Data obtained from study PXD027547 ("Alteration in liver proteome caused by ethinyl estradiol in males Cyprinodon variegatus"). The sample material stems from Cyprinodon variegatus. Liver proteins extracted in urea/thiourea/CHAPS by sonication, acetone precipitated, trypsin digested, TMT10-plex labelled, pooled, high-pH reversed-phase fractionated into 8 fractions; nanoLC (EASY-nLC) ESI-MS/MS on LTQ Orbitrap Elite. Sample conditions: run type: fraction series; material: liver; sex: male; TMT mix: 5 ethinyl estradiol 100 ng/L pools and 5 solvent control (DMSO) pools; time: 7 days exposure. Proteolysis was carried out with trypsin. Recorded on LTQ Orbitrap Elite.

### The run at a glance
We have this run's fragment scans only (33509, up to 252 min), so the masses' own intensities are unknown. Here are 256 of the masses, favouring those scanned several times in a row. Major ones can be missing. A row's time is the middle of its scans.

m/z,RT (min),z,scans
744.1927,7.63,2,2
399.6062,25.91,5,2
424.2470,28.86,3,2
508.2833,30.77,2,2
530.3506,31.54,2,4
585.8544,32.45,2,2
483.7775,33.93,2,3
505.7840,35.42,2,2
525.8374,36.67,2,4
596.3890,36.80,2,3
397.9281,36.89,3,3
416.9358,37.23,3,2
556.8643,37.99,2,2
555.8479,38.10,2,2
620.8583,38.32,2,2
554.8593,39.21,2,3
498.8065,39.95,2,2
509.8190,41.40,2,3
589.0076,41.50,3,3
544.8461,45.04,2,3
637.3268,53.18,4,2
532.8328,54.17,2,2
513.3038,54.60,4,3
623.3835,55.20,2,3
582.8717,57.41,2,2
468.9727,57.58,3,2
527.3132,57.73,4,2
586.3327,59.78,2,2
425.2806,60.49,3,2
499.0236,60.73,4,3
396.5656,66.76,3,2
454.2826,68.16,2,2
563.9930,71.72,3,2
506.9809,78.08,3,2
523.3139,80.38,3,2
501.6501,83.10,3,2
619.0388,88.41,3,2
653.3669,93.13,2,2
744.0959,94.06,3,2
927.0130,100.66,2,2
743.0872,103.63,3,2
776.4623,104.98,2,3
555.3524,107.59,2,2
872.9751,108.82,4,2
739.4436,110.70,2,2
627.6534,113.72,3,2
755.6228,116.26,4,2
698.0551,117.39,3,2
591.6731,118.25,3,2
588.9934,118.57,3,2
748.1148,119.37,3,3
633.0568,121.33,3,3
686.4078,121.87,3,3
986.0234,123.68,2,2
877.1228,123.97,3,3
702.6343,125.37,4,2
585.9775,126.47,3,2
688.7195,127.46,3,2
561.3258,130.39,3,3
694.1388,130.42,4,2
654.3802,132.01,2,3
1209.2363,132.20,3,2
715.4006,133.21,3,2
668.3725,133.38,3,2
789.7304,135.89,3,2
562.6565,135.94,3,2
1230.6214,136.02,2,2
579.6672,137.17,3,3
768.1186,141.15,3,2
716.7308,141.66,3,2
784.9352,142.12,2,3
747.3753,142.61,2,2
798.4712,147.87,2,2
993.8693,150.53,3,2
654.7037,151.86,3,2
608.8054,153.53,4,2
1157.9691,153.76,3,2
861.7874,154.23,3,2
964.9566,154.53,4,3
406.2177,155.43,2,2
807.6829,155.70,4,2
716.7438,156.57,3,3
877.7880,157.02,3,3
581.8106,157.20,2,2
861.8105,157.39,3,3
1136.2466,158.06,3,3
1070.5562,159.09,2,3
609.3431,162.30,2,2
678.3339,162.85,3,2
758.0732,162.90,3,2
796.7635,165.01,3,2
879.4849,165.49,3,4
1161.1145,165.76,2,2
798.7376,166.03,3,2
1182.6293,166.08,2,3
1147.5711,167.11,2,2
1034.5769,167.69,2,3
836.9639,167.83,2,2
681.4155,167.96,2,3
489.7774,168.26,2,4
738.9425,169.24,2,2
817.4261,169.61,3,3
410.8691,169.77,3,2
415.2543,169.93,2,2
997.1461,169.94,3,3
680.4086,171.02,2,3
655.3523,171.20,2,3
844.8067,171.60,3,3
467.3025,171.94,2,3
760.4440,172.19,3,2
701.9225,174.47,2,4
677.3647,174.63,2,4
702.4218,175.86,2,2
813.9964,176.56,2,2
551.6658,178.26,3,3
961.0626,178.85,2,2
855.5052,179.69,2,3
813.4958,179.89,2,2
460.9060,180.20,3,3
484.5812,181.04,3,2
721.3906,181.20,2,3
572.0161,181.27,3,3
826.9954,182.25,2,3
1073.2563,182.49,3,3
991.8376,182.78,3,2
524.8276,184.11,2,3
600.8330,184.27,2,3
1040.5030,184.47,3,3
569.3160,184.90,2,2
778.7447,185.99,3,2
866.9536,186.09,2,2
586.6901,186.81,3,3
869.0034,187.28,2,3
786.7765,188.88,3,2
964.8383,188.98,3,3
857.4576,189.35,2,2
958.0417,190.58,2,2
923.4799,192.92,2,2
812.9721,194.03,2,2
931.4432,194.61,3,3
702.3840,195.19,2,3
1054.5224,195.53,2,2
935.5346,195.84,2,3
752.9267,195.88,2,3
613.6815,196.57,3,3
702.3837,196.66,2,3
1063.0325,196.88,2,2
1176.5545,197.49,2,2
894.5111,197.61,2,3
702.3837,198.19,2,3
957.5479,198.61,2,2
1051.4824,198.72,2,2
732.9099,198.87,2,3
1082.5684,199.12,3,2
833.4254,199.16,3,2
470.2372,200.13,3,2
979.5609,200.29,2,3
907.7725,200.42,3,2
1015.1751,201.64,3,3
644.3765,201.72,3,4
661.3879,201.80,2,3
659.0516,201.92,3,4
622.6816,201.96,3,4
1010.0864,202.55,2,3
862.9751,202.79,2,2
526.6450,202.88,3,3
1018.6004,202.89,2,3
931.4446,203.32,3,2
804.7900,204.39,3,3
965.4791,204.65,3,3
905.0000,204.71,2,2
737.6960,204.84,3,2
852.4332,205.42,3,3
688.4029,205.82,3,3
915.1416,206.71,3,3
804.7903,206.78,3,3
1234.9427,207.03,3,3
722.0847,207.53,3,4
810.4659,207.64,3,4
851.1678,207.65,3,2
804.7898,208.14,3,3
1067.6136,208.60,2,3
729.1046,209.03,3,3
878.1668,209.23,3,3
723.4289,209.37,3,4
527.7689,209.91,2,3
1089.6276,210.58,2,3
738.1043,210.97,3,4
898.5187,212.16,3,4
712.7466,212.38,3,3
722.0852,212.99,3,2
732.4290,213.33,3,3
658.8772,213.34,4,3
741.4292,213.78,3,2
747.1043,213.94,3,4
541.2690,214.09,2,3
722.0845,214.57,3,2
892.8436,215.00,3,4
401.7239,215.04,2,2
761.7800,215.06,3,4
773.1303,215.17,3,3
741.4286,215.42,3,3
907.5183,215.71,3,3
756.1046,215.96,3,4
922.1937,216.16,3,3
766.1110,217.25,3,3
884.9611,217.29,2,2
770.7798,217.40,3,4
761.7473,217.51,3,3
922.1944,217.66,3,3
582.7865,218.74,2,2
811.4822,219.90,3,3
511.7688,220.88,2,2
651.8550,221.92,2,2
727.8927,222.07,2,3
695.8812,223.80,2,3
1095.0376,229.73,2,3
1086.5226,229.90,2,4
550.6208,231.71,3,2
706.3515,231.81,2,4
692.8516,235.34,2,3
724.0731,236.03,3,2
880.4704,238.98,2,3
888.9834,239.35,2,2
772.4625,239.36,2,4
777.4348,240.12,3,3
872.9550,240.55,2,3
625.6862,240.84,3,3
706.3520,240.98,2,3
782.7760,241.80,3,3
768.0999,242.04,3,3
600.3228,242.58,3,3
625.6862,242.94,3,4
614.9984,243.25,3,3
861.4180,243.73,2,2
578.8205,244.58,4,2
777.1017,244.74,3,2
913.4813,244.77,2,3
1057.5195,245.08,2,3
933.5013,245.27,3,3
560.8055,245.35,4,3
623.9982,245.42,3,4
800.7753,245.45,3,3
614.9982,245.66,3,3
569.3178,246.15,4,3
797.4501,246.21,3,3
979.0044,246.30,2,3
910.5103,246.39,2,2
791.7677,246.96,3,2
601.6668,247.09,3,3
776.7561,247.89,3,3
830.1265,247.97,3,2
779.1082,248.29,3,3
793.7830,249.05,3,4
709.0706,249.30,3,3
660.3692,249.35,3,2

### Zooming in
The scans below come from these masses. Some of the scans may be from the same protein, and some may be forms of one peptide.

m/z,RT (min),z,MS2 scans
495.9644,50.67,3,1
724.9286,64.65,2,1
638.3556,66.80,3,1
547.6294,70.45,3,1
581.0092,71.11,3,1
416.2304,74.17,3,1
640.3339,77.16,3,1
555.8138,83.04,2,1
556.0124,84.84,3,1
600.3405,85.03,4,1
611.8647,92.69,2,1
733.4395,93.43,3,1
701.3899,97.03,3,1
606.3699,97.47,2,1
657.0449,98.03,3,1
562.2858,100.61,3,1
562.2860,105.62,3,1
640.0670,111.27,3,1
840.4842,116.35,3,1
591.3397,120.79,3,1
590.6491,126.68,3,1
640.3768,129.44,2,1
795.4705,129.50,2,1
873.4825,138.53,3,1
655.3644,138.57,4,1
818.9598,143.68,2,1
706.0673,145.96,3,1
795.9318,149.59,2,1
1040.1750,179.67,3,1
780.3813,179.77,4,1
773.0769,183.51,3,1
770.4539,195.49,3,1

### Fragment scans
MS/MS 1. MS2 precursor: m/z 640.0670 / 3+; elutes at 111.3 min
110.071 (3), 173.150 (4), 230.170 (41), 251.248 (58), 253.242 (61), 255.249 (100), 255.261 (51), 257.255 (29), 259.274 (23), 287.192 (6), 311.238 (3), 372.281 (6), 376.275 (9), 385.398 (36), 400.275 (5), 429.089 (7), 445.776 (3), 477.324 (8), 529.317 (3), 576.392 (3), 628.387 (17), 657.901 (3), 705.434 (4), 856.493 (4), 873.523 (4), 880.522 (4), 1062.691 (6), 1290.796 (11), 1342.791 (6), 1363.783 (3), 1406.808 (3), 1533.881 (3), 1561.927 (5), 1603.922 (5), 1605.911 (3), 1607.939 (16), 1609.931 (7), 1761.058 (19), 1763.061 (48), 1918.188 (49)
Candidates:
  (+229.16)-GLIDVEK(+229.16)EVTK(+229.16) - very likely, 90%
From: Valine--tRNA ligase (A0A3Q2DI65)
Matched peaks: 1918.19 precursor, 230.17 whole tag, 628.39 b4, 1290.80 y7, 376.28 y1, 477.32 y2, 287.19 b1, 372.28 a2, 1342.79 b8, 1062.69 y5, 400.28 b2, 705.43 y4, 856.49 b6, 576.39 y3

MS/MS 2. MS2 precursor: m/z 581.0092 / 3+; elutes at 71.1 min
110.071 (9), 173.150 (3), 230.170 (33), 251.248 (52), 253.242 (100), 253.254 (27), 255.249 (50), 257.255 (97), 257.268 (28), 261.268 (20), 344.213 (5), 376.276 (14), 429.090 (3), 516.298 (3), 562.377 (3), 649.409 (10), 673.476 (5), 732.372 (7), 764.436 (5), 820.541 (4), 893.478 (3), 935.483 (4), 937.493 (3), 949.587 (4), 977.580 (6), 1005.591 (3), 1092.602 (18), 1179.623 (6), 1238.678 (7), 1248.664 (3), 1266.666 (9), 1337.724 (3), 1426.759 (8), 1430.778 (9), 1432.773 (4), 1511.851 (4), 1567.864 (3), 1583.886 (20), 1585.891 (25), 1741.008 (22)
Candidates:
  (+229.16)-NK(+229.16)FEDSSVK(+229.16) - very likely, 90%
From: Protein disulfide-isomerase (A0A3Q2DYC6)
Matched peaks: 230.17 whole tag, 1741.01 precursor, 1092.60 b5, 376.28 y1, 649.41 y4, 1266.67 b7, 1238.68 a7, 977.58 b4, 673.48 a2, 764.44 y5, 344.21 b1, 949.59 a4, 820.54 a3, 562.38 y3, 893.48 y6, 1248.66 b7-H2O

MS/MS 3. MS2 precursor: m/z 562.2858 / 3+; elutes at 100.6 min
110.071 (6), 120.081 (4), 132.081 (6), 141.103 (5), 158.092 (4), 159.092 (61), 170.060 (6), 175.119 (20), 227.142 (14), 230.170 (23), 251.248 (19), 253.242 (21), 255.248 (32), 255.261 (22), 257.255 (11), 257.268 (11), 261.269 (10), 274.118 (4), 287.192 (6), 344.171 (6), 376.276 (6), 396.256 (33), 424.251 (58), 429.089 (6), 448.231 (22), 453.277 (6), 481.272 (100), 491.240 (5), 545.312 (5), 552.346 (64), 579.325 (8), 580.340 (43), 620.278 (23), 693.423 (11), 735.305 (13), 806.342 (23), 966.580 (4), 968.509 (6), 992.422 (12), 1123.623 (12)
Candidates:
  (+229.16)-GHGVLWAN(+0.98)GDSWR - near certain, 99%
From: Cytochrome P450 2K1-like (A0A3Q2CXR2)
Matched peaks: 481.27 b3, 552.35 a4, 159.09 imm(W), 424.25 b2, 580.34 b4, 396.26 a2, 806.34 y7, 620.28 y5, 230.17 whole tag, 448.23 y3, 175.12 y1, 735.31 y6, 992.42 y8, 693.42 b5, 110.07 imm(H), 344.17 y2-NH3, 287.19 b1, 453.28 a3, 158.09 y1-NH3, 274.12 SW internal

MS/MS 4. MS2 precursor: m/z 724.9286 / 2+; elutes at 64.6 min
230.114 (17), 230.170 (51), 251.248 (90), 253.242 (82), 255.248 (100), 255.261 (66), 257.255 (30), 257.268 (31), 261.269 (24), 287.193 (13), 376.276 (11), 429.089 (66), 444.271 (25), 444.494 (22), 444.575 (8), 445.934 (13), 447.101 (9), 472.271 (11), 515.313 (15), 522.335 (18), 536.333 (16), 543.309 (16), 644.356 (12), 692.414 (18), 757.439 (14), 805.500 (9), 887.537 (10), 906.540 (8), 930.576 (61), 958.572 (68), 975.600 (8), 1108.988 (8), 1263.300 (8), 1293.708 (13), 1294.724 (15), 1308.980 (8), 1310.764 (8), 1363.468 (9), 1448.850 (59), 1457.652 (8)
Candidates:
  (+229.16)-GANATLGGTTK(+229.16) - very likely, 90%
From: Protein flightless-1 homolog (A0A3Q2GRQ9)
Matched peaks: 1448.85 precursor, 230.17 whole tag, 444.27 a3, 692.41 y5, 543.31 b4, 515.31 a4, 757.44 b6, 287.19 b1, 644.36 b5, 472.27 b3, 376.28 y1, 805.50 y6, 906.54 y7

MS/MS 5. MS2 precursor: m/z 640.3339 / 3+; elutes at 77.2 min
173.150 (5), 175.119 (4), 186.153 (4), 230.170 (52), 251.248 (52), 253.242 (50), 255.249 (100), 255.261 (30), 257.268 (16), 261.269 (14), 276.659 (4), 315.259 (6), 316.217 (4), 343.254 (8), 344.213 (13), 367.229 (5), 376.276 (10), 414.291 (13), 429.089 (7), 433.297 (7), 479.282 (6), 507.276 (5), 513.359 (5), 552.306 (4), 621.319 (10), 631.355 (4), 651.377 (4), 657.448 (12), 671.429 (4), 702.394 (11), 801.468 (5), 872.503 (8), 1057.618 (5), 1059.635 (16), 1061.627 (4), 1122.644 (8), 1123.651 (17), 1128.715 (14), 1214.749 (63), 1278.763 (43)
Candidates:
  (+229.16)-TMVGSTNPAEAQAGTVR - toss-up, 60%
  something else - toss-up, 40%
From: Nucleoside diphosphate kinase (A0A3Q2DTG4), if the peptide is right
Matched peaks: 230.17 whole tag, 702.39 y7, 175.12 y1, 631.36 y6

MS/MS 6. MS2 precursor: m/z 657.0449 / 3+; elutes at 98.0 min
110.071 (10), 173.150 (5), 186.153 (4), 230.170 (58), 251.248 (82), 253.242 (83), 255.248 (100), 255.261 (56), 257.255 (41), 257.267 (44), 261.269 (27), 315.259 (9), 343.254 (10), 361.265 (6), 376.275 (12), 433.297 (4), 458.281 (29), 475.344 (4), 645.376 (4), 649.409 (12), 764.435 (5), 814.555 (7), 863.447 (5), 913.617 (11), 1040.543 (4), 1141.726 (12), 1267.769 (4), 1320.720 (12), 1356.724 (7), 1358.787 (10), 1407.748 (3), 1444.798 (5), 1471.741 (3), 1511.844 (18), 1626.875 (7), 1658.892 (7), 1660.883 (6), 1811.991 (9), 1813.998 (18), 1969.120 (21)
Relative to scan 2, the neutral mass is about 228.11 Da heavier. Shared peaks include that scan's y1, y4 and y5. Moved by the same mass: that scan's b5 to 1320.72 (b7 here).
Candidates:
  (+229.16)-LN(+0.98)NK(+229.16)FEDSSVK(+229.16) - near certain, 99%
From: Protein disulfide-isomerase (A0A3Q2DYC6)
Matched peaks: 230.17 whole tag, 458.28 b2, 1969.12 precursor, 1511.84 y9, 376.28 y1, 1320.72 b7, 649.41 y4, 343.25 b1, 315.26 a1, 1626.88 y10, 764.44 y5, 1040.54 y7, 475.34 y2, 1407.75 b8

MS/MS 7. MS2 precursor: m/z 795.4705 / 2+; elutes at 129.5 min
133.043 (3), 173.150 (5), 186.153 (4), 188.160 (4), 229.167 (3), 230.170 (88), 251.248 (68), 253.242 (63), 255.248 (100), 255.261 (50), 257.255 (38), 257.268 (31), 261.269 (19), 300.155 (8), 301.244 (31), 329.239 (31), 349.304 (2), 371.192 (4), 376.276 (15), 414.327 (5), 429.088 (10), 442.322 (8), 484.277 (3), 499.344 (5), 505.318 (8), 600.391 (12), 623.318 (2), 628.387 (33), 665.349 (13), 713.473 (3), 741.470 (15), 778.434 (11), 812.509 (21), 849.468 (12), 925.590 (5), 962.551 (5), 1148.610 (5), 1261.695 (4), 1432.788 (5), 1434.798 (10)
Candidates:
  (+229.16)-VLGEIALC(+57.02)EK(+229.16) - near certain, 99%
From: Valine--tRNA ligase (A0A3Q2DI65)
Matched peaks: 230.17 whole tag, 628.39 b4, 329.24 b1, 301.24 a1, 812.51 b6, 741.47 b5, 376.28 y1, 665.35 y3, 849.47 y5, 600.39 a4, 778.43 y4, 300.16 LGE internal, 505.32 y2, 442.32 b2, 925.59 b7, 962.55 y6, 414.33 a2, 499.34 b3, 1148.61 y8, 1261.70 y9, 371.19 GEIA internal, 713.47 a5, 133.04 imm(C(cam))

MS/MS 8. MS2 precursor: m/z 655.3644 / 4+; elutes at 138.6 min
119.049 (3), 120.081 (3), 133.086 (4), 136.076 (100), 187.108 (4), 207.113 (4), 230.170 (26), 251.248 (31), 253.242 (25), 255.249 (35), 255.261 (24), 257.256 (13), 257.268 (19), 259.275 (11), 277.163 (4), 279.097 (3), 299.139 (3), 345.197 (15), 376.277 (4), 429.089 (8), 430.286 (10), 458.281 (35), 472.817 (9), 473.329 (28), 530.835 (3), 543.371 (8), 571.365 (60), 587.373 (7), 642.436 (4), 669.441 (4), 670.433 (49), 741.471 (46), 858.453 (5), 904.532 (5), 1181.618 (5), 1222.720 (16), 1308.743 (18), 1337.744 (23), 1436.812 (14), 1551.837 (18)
Candidates:
  (+229.16)-DLLVAYYDVDYDK(+229.16)NPK(+229.16) - near certain, 99%
From: Protein disulfide-isomerase (A0A3Q2DYC6)
Matched peaks: 136.08 imm(Y), 571.37 b3, 670.43 b4, 741.47 b5, 458.28 b2, 473.33 y2, 230.17 whole tag, 1337.74 y7, 1551.84 y9, 1222.72 y6, 345.20 b1, 1436.81 y8, 430.29 a2, 472.82 y4^2, 543.37 a3, 587.37 y3, 904.53 b6, 642.44 a4, 376.28 y1, 279.10 YD internal

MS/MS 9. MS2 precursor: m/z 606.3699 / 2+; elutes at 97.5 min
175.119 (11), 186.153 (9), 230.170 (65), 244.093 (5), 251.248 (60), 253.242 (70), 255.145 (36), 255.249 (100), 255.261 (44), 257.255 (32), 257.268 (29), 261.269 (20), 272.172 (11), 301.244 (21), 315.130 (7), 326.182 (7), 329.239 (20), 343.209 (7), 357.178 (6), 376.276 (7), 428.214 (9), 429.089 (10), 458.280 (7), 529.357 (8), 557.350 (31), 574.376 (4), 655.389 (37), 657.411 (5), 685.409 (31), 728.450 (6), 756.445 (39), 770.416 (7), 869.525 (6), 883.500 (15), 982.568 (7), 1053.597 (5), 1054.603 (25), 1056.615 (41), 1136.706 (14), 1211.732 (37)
Candidates:
  (+229.16)-VLDQALAPR - near certain, 99%
From: Valine--tRNA ligase (A0A3Q2DI65)
Matched peaks: 230.17 whole tag, 756.45 b5, 1211.73 precursor, 655.39 y6, 255.15 y2-NH3, 685.41 b4, 557.35 b3, 301.24 a1, 329.24 b1, 883.50 y8, 272.17 y2, 175.12 y1, 428.21 LDQA internal, 529.36 a3, 770.42 y7, 315.13 DQA internal, 326.18 y3-NH3, 343.21 y3, 869.53 b6, 728.45 a5, 357.18 LDQ internal, 657.41 a4

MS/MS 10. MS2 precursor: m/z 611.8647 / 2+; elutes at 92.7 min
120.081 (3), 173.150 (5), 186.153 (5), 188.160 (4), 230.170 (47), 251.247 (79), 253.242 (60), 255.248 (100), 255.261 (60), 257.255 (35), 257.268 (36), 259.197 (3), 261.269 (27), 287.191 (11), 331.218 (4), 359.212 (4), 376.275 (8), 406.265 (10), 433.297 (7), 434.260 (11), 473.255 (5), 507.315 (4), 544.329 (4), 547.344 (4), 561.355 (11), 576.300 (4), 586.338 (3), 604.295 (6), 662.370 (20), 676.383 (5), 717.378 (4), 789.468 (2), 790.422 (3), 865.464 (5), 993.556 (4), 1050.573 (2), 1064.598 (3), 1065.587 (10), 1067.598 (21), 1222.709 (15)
Candidates:
  (+229.16)-GFLDQGK(+229.16) - near certain, 99%
From: Protein disulfide-isomerase (A0A3Q2DYC6)
Matched peaks: 230.17 whole tag, 662.37 b4, 434.26 b2, 561.36 y3, 287.19 b1, 406.27 a2, 376.28 y1, 433.30 y2, 676.38 y4, 544.33 y3-NH3, 547.34 b3, 259.20 a1, 790.42 b5, 120.08 imm(F), 789.47 y5

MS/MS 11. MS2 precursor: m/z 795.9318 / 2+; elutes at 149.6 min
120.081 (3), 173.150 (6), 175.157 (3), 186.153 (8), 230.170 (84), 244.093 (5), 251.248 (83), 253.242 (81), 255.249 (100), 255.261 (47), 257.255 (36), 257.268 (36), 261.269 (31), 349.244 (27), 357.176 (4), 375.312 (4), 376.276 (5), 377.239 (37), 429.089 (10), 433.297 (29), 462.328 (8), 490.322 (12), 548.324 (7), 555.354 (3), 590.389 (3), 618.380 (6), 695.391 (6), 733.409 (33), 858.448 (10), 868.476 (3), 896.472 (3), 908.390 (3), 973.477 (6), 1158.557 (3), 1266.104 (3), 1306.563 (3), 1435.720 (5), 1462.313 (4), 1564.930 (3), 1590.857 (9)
Candidates:
  (+229.16)-FLQDYFDGK(+229.16) - near certain, 99%
From: Protein disulfide-isomerase (A0A3Q2DYC6)
Matched peaks: 230.17 whole tag, 377.24 b1, 733.41 b4, 433.30 y2, 349.24 a1, 490.32 b2, 858.45 y5, 1590.86 precursor, 462.33 a2, 548.32 y3, 618.38 b3, 695.39 y4, 973.48 y6, 376.28 y1, 357.18 LQD internal, 590.39 a3, 1158.56 b7, 868.48 a5, 120.08 imm(F), 896.47 b5

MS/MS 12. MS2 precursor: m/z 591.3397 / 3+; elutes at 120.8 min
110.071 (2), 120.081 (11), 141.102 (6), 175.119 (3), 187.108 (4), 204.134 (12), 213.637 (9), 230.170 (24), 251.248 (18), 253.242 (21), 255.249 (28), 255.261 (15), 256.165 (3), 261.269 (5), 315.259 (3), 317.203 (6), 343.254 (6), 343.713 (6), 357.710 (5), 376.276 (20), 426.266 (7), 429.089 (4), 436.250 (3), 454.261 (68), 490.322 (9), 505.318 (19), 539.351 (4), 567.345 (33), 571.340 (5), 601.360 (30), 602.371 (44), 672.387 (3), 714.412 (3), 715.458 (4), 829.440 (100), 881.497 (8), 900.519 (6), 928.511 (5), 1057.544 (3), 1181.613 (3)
Candidates:
  (+229.16)-SHLFDVELPEK(+229.16) - near certain, 99%
From: Deaminated glutathione amidase (A0A3Q2CZY5)
Matched peaks: 829.44 b5, 454.26 b2, 602.37 y3, 567.35 b3, 230.17 whole tag, 376.28 y1, 505.32 y2, 120.08 imm(F), 426.27 a2, 317.20 b1, 900.52 a6, 357.71 b4^2, 928.51 b6, 715.46 y4, 539.35 a3, 714.41 b4, 436.25 b2-H2O, 1057.54 b7, 110.07 imm(H)

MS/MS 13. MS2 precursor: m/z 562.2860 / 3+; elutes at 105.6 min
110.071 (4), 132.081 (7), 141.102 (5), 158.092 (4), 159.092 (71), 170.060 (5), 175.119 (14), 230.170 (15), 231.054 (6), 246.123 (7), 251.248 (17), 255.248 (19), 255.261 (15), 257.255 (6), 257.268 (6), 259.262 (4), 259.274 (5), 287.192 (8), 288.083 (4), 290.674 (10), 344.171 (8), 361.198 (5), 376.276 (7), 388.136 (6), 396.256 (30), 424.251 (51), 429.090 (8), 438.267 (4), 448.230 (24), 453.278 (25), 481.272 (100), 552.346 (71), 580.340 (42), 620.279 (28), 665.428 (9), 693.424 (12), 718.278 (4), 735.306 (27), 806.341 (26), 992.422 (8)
Same precursor as scan 3, but 5 min later. Recurring here: scan 3's b4, b5, y1, y3, y5, y6, y7 and y8.
Candidates:
  (+229.16)-GHGVLWAN(+0.98)GDSWR - near certain, 99%
From: Cytochrome P450 2K1-like (A0A3Q2CXR2)
Matched peaks: 481.27 b3, 552.35 a4, 159.09 imm(W), 424.25 b2, 580.34 b4, 396.26 a2, 620.28 y5, 735.31 y6, 806.34 y7, 453.28 a3, 448.23 y3, 230.17 whole tag, 175.12 y1, 693.42 b5, 290.67 b4^2, 665.43 a5, 287.19 b1, 992.42 y8, 344.17 y2-NH3, 361.20 y2, 718.28 y6-NH3, 110.07 imm(H), 158.09 y1-NH3, 288.08 N(+0.98)GD internal

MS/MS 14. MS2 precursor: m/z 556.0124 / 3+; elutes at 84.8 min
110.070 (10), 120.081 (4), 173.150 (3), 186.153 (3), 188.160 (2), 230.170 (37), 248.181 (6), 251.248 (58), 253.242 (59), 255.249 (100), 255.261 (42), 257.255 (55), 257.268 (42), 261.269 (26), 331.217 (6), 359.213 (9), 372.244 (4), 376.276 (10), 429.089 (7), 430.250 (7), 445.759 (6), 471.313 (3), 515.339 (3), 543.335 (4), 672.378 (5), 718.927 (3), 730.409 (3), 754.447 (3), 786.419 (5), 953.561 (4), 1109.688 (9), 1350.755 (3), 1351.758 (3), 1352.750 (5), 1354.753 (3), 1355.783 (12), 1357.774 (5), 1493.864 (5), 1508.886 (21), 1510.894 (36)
Candidates:
  (+229.16)-EAIENFK(+229.16)K(+229.16) - very likely, 90%
From: Valine--tRNA ligase (A0A3Q2DI65)
Matched peaks: 230.17 whole tag, 376.28 y1, 359.21 b1, 430.25 b2, 331.22 a1, 786.42 b5, 672.38 b4, 543.34 b3, 120.08 imm(F), 515.34 a3

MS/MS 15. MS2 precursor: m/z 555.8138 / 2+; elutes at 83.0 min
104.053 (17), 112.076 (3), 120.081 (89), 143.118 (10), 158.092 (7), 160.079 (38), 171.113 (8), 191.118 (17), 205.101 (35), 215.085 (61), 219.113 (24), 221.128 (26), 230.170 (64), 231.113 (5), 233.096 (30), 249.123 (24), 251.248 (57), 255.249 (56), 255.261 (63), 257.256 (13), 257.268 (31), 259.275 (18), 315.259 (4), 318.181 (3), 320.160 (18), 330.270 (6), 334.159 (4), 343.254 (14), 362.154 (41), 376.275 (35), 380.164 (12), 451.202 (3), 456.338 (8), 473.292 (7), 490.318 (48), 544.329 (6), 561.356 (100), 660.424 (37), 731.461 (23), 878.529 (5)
Candidates:
  MTFAVANK(+229.16) - near certain, 99%
From: Protein disulfide-isomerase (A0A3Q2DYC6)
Matched peaks: 561.36 y3, 120.08 imm(F), 230.17 whole tag, 215.09 b2-H2O, 490.32 y2, 362.15 b3-H2O, 660.42 y4, 376.28 y1, 205.10 a2, 233.10 b2, 221.13 TF-CO internal, 219.11 FA internal, 249.12 TF internal, 731.46 y5, 320.16 TFA internal, 191.12 FA-CO internal, 104.05 imm(M), 380.16 b3, 143.12 AV-CO internal, 171.11 AV internal, 473.29 y2-NH3, 544.33 y3-NH3, 878.53 y6, 231.11 TF-H2O internal, 451.20 b4, 318.18 FAV internal

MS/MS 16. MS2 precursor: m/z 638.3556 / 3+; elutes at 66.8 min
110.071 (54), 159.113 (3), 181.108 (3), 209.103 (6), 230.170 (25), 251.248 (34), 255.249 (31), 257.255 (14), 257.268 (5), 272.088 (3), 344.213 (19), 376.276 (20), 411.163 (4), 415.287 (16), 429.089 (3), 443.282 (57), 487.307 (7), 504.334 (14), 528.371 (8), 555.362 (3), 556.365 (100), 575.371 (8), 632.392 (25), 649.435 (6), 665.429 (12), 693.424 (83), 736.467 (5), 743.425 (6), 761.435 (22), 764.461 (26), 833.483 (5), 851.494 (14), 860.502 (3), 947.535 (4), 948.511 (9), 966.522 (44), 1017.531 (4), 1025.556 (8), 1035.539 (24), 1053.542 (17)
Candidates:
  (+229.16)-NVIHASDSVEGAQK(+229.16) - near certain, 99%
From: Nucleoside diphosphate kinase (A0A3Q2DTG4)
Matched peaks: 556.37 b3, 693.42 b4, 443.28 b2, 110.07 imm(H), 966.52 b7, 764.46 b5, 230.17 whole tag, 632.39 y4, 1035.54 b8-H2O, 761.44 y5, 376.28 y1, 344.21 b1, 415.29 a2, 504.33 y2, 851.49 b6, 665.43 a4, 948.51 b7-H2O, 528.37 a3, 575.37 y3, 487.31 y2-NH3, 743.43 y5-H2O, 209.10 HA internal, 833.48 b6-H2O, 736.47 a5, 411.16 HASD internal, 947.54 y7, 860.50 y6, 181.11 HA-CO internal

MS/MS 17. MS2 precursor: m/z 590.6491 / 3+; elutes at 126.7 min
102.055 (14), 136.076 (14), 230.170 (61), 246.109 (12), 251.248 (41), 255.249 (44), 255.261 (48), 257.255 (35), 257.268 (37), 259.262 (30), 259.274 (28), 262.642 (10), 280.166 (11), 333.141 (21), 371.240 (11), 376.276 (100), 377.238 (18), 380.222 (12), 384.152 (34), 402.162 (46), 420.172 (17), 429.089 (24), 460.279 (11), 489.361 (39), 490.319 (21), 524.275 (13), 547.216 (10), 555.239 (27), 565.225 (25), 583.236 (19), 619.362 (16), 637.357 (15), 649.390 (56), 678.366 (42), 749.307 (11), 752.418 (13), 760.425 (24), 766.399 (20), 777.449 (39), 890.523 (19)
Candidates: none found

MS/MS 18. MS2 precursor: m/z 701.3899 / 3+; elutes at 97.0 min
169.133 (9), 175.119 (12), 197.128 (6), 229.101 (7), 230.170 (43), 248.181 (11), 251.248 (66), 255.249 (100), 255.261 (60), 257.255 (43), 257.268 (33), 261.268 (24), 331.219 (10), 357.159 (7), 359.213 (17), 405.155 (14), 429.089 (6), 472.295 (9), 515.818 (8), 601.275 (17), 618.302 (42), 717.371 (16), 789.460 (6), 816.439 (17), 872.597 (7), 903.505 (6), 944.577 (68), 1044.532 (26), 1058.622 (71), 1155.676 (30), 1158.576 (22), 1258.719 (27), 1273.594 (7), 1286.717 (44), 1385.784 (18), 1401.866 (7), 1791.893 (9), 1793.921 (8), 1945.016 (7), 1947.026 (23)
Candidates:
  (+229.16)-EIK(+229.16)DNPMVVPVC(+57.02)SR - near certain, 99%
From: Valine--tRNA ligase (A0A3Q2DI65)
Matched peaks: 1058.62 b5, 944.58 b4, 1286.72 b7, 230.17 whole tag, 618.30 y5, 1155.68 b6, 1258.72 a7, 1044.53 y9, 1158.58 y10, 1385.78 b8, 359.21 b1, 816.44 y7, 601.28 y5-NH3, 717.37 y6, 405.16 y3-NH3, 175.12 y1, 331.22 a1, 472.30 b2, 169.13 VP-CO internal, 1273.59 y11, 357.16 PVC(+57.02) internal, 229.10 PM internal, 197.13 VP internal

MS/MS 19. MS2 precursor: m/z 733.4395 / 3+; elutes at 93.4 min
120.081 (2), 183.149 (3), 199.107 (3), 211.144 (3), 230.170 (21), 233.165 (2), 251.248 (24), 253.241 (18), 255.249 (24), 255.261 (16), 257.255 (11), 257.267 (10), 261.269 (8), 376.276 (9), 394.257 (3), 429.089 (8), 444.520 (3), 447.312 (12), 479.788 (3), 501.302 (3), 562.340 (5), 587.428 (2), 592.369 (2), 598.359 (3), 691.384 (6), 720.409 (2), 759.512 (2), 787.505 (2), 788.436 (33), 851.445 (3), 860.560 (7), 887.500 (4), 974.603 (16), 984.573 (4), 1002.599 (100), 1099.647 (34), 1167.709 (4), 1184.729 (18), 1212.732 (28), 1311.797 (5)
Candidates:
  (+229.16)-K(+229.16)EATNPLVVPEDAK(+229.16) - near certain, 99%
From: Protein disulfide-isomerase (A0A3Q2DYC6)
Matched peaks: 1002.60 b5, 1099.65 b6, 788.44 y5, 1212.73 b7, 230.17 whole tag, 974.60 a5, 447.31 y2, 376.28 y1, 691.38 y4, 562.34 y3, 1311.80 b8, 887.50 y6, 984.57 b5-H2O, 211.14 PL internal, 598.36 b7-NH3^2, 394.26 b3^2, 183.15 PL-CO internal, 759.51 a3, 587.43 b1, 787.51 b3

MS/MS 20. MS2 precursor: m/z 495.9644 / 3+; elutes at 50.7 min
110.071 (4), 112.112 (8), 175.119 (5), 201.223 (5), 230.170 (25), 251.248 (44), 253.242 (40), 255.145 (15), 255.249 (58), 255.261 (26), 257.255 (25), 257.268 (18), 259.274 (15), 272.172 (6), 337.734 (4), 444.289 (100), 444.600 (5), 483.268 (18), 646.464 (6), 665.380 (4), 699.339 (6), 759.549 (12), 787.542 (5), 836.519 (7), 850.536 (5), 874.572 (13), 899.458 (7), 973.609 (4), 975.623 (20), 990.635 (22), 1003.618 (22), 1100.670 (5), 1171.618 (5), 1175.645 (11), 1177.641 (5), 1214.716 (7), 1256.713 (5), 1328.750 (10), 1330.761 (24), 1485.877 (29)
Candidates:
  (+229.16)-K(+229.16)SISEPNPR - near certain, 99%
From: Valine--tRNA ligase (A0A3Q2DI65)
Matched peaks: 1485.88 precursor, 230.17 whole tag, 1003.62 b5, 975.62 a5, 483.27 y4, 255.15 y2-NH3, 874.57 b4, 759.55 a3, 1214.72 b7, 899.46 y8, 272.17 y2, 646.46 a2, 699.34 y6, 175.12 y1, 1100.67 b6, 787.54 b3, 337.73 b2^2

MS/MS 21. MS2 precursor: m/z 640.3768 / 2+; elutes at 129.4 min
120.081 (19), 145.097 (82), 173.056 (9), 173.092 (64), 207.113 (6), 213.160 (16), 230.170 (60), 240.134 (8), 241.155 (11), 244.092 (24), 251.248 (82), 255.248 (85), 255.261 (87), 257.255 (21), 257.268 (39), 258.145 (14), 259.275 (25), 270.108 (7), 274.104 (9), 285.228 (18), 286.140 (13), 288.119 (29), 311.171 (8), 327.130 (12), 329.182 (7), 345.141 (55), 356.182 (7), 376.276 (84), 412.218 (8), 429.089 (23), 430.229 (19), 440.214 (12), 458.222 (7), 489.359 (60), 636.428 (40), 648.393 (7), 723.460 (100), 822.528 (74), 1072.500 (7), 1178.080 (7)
Candidates:
  TADGIVSFLK(+229.16) - near certain, 99%
From: Protein disulfide-isomerase (A0A3Q2DYC6)
Matched peaks: 723.46 y4, 376.28 y1, 145.10 a2, 822.53 y5, 173.09 b2, 230.17 whole tag, 489.36 y2, 345.14 b4, 636.43 y3, 288.12 b3, 244.09 ADG internal, 430.23 a5, 120.08 imm(F), 213.16 IV internal, 286.14 DGI internal, 440.21 b5-H2O, 327.13 b4-H2O, 173.06 DG internal, 270.11 b3-H2O, 458.22 b5

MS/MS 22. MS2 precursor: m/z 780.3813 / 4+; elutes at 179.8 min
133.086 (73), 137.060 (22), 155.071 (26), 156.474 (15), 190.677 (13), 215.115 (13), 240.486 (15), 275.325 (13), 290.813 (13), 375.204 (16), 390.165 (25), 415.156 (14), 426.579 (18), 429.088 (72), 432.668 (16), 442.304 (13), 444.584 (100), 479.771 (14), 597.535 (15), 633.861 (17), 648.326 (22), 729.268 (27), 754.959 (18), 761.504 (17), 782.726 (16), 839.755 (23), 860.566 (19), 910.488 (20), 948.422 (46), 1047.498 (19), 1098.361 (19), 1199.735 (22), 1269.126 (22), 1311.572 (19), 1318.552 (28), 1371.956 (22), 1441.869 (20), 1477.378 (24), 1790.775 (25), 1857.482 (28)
Candidates:
  (+229.16)-MDATANDVPSPYEVSGFPTIYFSPAGR - toss-up, 60%
  something else - toss-up, 40%
From: Protein disulfide-isomerase (A0A3Q2DYC6), if the peptide is right
Matched peaks: 948.42 b7, 648.33 b4, 910.49 y8, 1047.50 b8, 215.12 y2-NH3

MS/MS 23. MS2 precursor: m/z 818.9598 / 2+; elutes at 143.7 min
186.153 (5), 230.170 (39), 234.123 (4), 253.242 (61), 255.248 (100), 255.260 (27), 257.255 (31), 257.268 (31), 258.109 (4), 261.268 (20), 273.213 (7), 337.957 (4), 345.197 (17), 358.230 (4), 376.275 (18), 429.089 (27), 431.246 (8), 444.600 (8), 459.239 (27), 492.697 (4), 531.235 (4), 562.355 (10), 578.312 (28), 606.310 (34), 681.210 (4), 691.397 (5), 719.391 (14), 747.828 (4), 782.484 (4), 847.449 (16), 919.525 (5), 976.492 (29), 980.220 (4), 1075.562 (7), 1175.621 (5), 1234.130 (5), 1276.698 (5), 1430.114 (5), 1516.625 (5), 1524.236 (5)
Candidates:
  (+229.16)-DNFIQEVWK(+229.16) - near certain, 99%
From: Valine--tRNA ligase (A0A3Q2DI65)
Matched peaks: 230.17 whole tag, 606.31 b3, 976.49 b6, 578.31 a3, 459.24 b2, 376.28 y1, 345.20 b1, 847.45 b5, 719.39 b4, 562.36 y2, 431.25 a2, 1075.56 b7, 691.40 a4

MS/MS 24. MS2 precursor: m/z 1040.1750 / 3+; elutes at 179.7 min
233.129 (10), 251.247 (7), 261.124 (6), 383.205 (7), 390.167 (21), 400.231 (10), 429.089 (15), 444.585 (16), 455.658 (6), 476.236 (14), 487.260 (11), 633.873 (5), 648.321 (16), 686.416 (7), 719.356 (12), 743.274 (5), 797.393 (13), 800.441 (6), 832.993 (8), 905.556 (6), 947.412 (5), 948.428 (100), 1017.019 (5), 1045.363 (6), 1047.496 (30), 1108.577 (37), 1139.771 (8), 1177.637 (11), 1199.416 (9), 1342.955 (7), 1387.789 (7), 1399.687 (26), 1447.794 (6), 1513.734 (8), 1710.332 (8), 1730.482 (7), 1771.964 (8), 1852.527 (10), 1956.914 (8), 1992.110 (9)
Candidates:
  (+229.16)-MDATANDVPSPYEVSGFPTIYFSPAGR - very likely, 90%
From: Protein disulfide-isomerase (A0A3Q2DYC6)
Matched peaks: 948.43 b7, 1108.58 y10, 1047.50 b8, 1399.69 y13, 390.17 PYE internal, 648.32 b4, 476.24 b2, 797.39 y7, 719.36 b5, 487.26 y5, 233.13 PY-CO internal, 400.23 y4, 383.21 y4-NH3, 261.12 PY internal

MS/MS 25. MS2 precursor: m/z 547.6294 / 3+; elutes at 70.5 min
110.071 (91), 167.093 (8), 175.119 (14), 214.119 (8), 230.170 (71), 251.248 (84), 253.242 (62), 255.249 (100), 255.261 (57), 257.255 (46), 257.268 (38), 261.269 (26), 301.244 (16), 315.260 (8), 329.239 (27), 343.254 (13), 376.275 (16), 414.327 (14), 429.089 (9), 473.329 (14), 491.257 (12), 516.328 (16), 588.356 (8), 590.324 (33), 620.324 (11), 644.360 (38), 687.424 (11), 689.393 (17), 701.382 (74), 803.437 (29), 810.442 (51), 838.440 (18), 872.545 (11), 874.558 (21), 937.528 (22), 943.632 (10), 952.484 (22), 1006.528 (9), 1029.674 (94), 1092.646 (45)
Candidates:
  (+229.16)-VWEGHNVVQTSR - near certain, 99%
From: Nucleoside diphosphate kinase (A0A3Q2DTG4)
Matched peaks: 110.07 imm(H), 701.38 b4, 230.17 whole tag, 810.44 a5, 644.36 b3, 590.32 y5, 803.44 y7, 329.24 b1, 952.48 b6, 838.44 b5, 689.39 y6, 301.24 a1, 175.12 y1, 491.26 y4

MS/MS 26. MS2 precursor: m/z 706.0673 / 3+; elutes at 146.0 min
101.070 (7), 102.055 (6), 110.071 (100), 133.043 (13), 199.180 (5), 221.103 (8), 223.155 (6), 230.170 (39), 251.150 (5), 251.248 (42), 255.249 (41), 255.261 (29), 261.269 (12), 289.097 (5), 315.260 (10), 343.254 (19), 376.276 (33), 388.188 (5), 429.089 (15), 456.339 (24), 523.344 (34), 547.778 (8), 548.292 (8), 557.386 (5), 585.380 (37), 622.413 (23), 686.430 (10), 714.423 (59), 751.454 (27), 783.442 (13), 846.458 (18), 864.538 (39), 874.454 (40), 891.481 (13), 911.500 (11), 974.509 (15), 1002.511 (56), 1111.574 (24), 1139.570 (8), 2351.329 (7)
Candidates:
  (+229.16)-IIEEC(+57.02)QHLIEVFK(+229.16) - near certain, 99%
From: Cytochrome P450 2K1-like (A0A3Q2CXR2)
Matched peaks: 110.07 imm(H), 714.42 b4, 1002.51 b6, 874.45 b5, 230.17 whole tag, 864.54 y5, 585.38 b3, 523.34 y2, 376.28 y1, 751.45 y4, 456.34 b2, 1111.57 a7, 622.41 y3, 343.25 b1, 846.46 a5, 133.04 imm(C(cam)), 315.26 a1, 686.43 a4, 1139.57 b7, 101.07 imm(Q), 223.16 HL-CO internal, 102.06 imm(E), 251.15 HL internal, 557.39 a3, 289.10 C(+57.02)Q internal

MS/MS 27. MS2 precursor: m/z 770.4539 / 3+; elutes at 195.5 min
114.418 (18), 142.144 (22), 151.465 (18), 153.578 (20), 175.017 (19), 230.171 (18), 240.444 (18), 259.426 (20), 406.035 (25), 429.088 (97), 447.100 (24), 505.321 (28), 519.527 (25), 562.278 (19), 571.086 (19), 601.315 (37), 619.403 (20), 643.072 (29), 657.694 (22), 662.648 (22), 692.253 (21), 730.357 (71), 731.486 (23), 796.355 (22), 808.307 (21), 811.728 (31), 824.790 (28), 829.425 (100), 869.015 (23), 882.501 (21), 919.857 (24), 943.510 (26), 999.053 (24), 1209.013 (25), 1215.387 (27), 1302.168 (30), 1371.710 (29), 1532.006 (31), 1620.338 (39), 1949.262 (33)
Candidates:
  (+229.16)-NAADEVLQPLAQVLLEK(+229.16) - very likely, 90%
From: Cysteine--tRNA ligase, cytoplasmic (A0A3Q2GJB7)
Matched peaks: 829.43 b6, 730.36 b5, 601.32 b4, 505.32 y2, 731.49 y4, 230.17 whole tag

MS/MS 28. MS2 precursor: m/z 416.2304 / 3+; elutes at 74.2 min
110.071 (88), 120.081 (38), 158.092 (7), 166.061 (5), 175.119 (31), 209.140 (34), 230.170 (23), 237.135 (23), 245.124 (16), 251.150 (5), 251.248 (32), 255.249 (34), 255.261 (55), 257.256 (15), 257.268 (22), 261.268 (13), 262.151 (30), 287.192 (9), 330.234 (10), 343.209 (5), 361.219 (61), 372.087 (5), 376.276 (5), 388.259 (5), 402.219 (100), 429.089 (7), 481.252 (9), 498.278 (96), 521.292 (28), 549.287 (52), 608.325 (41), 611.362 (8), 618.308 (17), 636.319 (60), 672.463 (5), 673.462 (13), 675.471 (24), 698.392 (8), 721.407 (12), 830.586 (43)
Candidates:
  (+229.16)-GDFSIHVSR - near certain, 99%
From: Nucleoside diphosphate kinase (A0A3Q2DTG4)
Matched peaks: 402.22 b2, 498.28 y4, 110.07 imm(H), 361.22 y3, 636.32 b4, 549.29 b3, 608.33 a4, 120.08 imm(F), 209.14 HV-CO internal, 175.12 y1, 262.15 y2, 521.29 a3, 230.17 whole tag, 237.14 HV internal, 618.31 b4-H2O, 245.12 y2-NH3, 481.25 y4-NH3, 287.19 b1, 611.36 y5, 698.39 y6, 158.09 y1-NH3, 251.15 IH internal, 343.21 y3-H2O

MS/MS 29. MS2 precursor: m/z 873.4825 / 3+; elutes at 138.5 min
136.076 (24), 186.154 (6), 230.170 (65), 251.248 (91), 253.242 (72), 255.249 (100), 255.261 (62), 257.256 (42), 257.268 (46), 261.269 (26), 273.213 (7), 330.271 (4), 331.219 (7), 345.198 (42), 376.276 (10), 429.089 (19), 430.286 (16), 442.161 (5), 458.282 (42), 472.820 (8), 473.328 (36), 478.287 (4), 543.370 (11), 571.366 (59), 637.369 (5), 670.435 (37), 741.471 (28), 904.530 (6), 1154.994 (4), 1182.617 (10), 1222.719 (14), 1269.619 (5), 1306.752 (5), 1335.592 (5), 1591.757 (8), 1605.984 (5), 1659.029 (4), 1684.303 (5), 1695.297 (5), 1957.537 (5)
The same neutral mass as scan 8, at another charge and at about the same time. Recurring here: scan 8's b3, b4, b5, b6, y1, y2, y4^2 and y6.
Candidates:
  (+229.16)-DLLVAYYDVDYDK(+229.16)NPK(+229.16) - near certain, 99%
From: Protein disulfide-isomerase (A0A3Q2DYC6)
Matched peaks: 230.17 whole tag, 571.37 b3, 345.20 b1, 458.28 b2, 670.44 b4, 473.33 y2, 741.47 b5, 136.08 imm(Y), 430.29 a2, 1222.72 y6, 543.37 a3, 1182.62 b8, 376.28 y1, 472.82 y4^2, 904.53 b6, 442.16 YYD internal

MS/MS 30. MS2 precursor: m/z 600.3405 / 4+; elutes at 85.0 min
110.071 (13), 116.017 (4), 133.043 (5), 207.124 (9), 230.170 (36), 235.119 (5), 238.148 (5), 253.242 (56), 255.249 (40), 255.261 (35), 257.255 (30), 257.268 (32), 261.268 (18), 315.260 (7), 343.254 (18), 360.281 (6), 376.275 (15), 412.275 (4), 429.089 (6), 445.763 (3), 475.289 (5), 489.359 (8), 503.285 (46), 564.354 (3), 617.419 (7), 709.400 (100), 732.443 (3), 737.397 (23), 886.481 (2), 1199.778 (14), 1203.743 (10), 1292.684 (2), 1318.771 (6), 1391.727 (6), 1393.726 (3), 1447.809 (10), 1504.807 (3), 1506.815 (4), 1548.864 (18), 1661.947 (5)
Candidates:
  (+229.16)-IC(+57.02)PHLTEDNK(+229.16)DQLK(+229.16) - near certain, 99%
From: Protein disulfide-isomerase (A0A3Q2DYC6)
Matched peaks: 709.40 a4, 503.29 b2, 230.17 whole tag, 737.40 b4, 1548.86 y9, 343.25 b1, 376.28 y1, 110.07 imm(H), 1203.74 y6, 1447.81 y8, 489.36 y2, 617.42 y3, 315.26 a1, 1318.77 y7, 1661.95 y10, 475.29 a2, 133.04 imm(C(cam)), 732.44 y4

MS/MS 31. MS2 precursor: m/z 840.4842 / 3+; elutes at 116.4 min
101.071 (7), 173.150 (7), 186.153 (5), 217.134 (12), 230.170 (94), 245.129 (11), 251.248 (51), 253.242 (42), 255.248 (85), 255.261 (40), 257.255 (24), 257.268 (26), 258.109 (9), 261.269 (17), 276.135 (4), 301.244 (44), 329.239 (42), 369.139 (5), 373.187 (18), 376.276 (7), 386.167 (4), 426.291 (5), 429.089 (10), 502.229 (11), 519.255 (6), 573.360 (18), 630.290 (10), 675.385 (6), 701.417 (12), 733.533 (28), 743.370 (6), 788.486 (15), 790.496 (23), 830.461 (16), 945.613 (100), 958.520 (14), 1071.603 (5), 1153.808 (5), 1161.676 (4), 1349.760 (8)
Candidates:
  (+229.16)-VPFQEQLVSTTDPDK(+229.16)K(+229.16) - near certain, 99%
From: Cysteine--tRNA ligase, cytoplasmic (A0A3Q2GJB7)
Matched peaks: 945.61 y4, 230.17 whole tag, 301.24 a1, 329.24 b1, 733.53 y2, 373.19 PFQ internal, 573.36 b3, 830.46 b5, 958.52 b6, 701.42 b4, 502.23 PFQE internal, 630.29 PFQEQ internal, 1349.76 y8, 101.07 imm(Q), 376.28 y1, 743.37 PFQEQL internal, 675.39 y8^2, 426.29 b2, 1071.60 b7, 386.17 QEQ internal

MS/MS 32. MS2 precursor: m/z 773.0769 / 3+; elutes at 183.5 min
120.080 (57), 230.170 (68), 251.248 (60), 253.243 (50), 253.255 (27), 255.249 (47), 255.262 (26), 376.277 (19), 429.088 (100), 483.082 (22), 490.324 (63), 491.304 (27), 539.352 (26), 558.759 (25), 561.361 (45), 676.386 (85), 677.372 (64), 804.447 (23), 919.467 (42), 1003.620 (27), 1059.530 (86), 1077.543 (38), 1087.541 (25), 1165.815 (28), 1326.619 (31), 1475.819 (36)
Candidates:
  (+229.16)-FIADQDASVIGFFADDK(+229.16) - near certain, 99%
From: Protein disulfide-isomerase (A0A3Q2DYC6)
Matched peaks: 1059.53 b8-H2O, 676.39 b4, 230.17 whole tag, 677.37 y4, 490.32 b2, 120.08 imm(F), 561.36 b3, 919.47 b6, 1077.54 b8, 491.30 y2, 804.45 b5, 376.28 y1

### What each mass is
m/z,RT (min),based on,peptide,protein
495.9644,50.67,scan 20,(+229.16)-K(+229.16)SISEPNPR,Valine--tRNA ligase (A0A3Q2DI65)
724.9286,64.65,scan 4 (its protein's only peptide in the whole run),(+229.16)-GANATLGGTTK(+229.16),Protein flightless-1 homolog (A0A3Q2GRQ9) (rests on one peptide)
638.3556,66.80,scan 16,(+229.16)-NVIHASDSVEGAQK(+229.16),Nucleoside diphosphate kinase (A0A3Q2DTG4)
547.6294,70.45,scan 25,(+229.16)-VWEGHNVVQTSR,Nucleoside diphosphate kinase (A0A3Q2DTG4)
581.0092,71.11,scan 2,(+229.16)-NK(+229.16)FEDSSVK(+229.16),Protein disulfide-isomerase (A0A3Q2DYC6)
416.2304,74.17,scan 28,(+229.16)-GDFSIHVSR,Nucleoside diphosphate kinase (A0A3Q2DTG4)
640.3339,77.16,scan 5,(+229.16)-TMVGSTNPAEAQAGTVR (uncertain),"Nucleoside diphosphate kinase (A0A3Q2DTG4), if the peptide is right"
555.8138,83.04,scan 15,MTFAVANK(+229.16),Protein disulfide-isomerase (A0A3Q2DYC6)
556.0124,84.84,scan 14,(+229.16)-EAIENFK(+229.16)K(+229.16),Valine--tRNA ligase (A0A3Q2DI65)
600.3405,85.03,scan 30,(+229.16)-IC(+57.02)PHLTEDNK(+229.16)DQLK(+229.16),Protein disulfide-isomerase (A0A3Q2DYC6)
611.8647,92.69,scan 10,(+229.16)-GFLDQGK(+229.16),Protein disulfide-isomerase (A0A3Q2DYC6)
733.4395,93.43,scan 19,(+229.16)-K(+229.16)EATNPLVVPEDAK(+229.16),Protein disulfide-isomerase (A0A3Q2DYC6)
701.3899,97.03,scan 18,(+229.16)-EIK(+229.16)DNPMVVPVC(+57.02)SR,Valine--tRNA ligase (A0A3Q2DI65)
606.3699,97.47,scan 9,(+229.16)-VLDQALAPR,Valine--tRNA ligase (A0A3Q2DI65)
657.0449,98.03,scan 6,(+229.16)-LN(+0.98)NK(+229.16)FEDSSVK(+229.16),Protein disulfide-isomerase (A0A3Q2DYC6)
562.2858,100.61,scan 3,(+229.16)-GHGVLWAN(+0.98)GDSWR,Cytochrome P450 2K1-like (A0A3Q2CXR2)
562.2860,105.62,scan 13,(+229.16)-GHGVLWAN(+0.98)GDSWR,Cytochrome P450 2K1-like (A0A3Q2CXR2)
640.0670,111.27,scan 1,(+229.16)-GLIDVEK(+229.16)EVTK(+229.16),Valine--tRNA ligase (A0A3Q2DI65)
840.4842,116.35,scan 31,(+229.16)-VPFQEQLVSTTDPDK(+229.16)K(+229.16),"Cysteine--tRNA ligase, cytoplasmic (A0A3Q2GJB7)"
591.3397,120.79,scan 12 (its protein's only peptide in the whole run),(+229.16)-SHLFDVELPEK(+229.16),Deaminated glutathione amidase (A0A3Q2CZY5) (rests on one peptide)
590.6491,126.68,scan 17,no label,-
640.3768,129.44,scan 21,TADGIVSFLK(+229.16),Protein disulfide-isomerase (A0A3Q2DYC6)
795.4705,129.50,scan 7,(+229.16)-VLGEIALC(+57.02)EK(+229.16),Valine--tRNA ligase (A0A3Q2DI65)
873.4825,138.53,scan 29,(+229.16)-DLLVAYYDVDYDK(+229.16)NPK(+229.16),Protein disulfide-isomerase (A0A3Q2DYC6)
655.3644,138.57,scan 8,(+229.16)-DLLVAYYDVDYDK(+229.16)NPK(+229.16),Protein disulfide-isomerase (A0A3Q2DYC6)
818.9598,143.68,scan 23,(+229.16)-DNFIQEVWK(+229.16),Valine--tRNA ligase (A0A3Q2DI65)
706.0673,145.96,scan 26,(+229.16)-IIEEC(+57.02)QHLIEVFK(+229.16),Cytochrome P450 2K1-like (A0A3Q2CXR2)
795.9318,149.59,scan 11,(+229.16)-FLQDYFDGK(+229.16),Protein disulfide-isomerase (A0A3Q2DYC6)
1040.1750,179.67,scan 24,(+229.16)-MDATANDVPSPYEVSGFPTIYFSPAGR,Protein disulfide-isomerase (A0A3Q2DYC6)
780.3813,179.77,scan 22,(+229.16)-MDATANDVPSPYEVSGFPTIYFSPAGR (uncertain),"Protein disulfide-isomerase (A0A3Q2DYC6), if the peptide is right"
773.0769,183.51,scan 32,(+229.16)-FIADQDASVIGFFADDK(+229.16),Protein disulfide-isomerase (A0A3Q2DYC6)
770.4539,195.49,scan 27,(+229.16)-NAADEVLQPLAQVLLEK(+229.16),"Cysteine--tRNA ligase, cytoplasmic (A0A3Q2GJB7)"

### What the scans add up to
- Scans 1, 7, 9, 14, 18, 20 and 23: 7 peptides of Valine--tRNA ligase (A0A3Q2DI65). These scans cover residues 134-142, 196-205, 334-342, 418-426, 658-671, 1205-1215 and 1267-1274 of its 1276 residues.
- Scans 2, 6, 8, 10, 11, 15, 19, 21, 24, 29, 30 and 32: 11 peptides of Protein disulfide-isomerase (A0A3Q2DYC6). These scans cover residues 109-118, 137-153, 198-208, 230-243, 246-261, 276-282, 284-291, 339-347, 421-447 and 469-482 of its 494 residues. Scan 22 may belong here too.
- Scans 3, 13 and 26: 2 peptides of Cytochrome P450 2K1-like (A0A3Q2CXR2). These scans cover residues 121-133 and 157-169 of its 224 residues.
- Scans 16, 25 and 28: 3 peptides of Nucleoside diphosphate kinase (A0A3Q2DTG4). These scans cover residues 121-132 and 150-172 of its 197 residues. Scan 5 may belong here too.
- Scans 27 and 31: 2 peptides of Cysteine--tRNA ligase, cytoplasmic (A0A3Q2GJB7). These scans cover residues 227-242 and 266-282 of its 837 residues.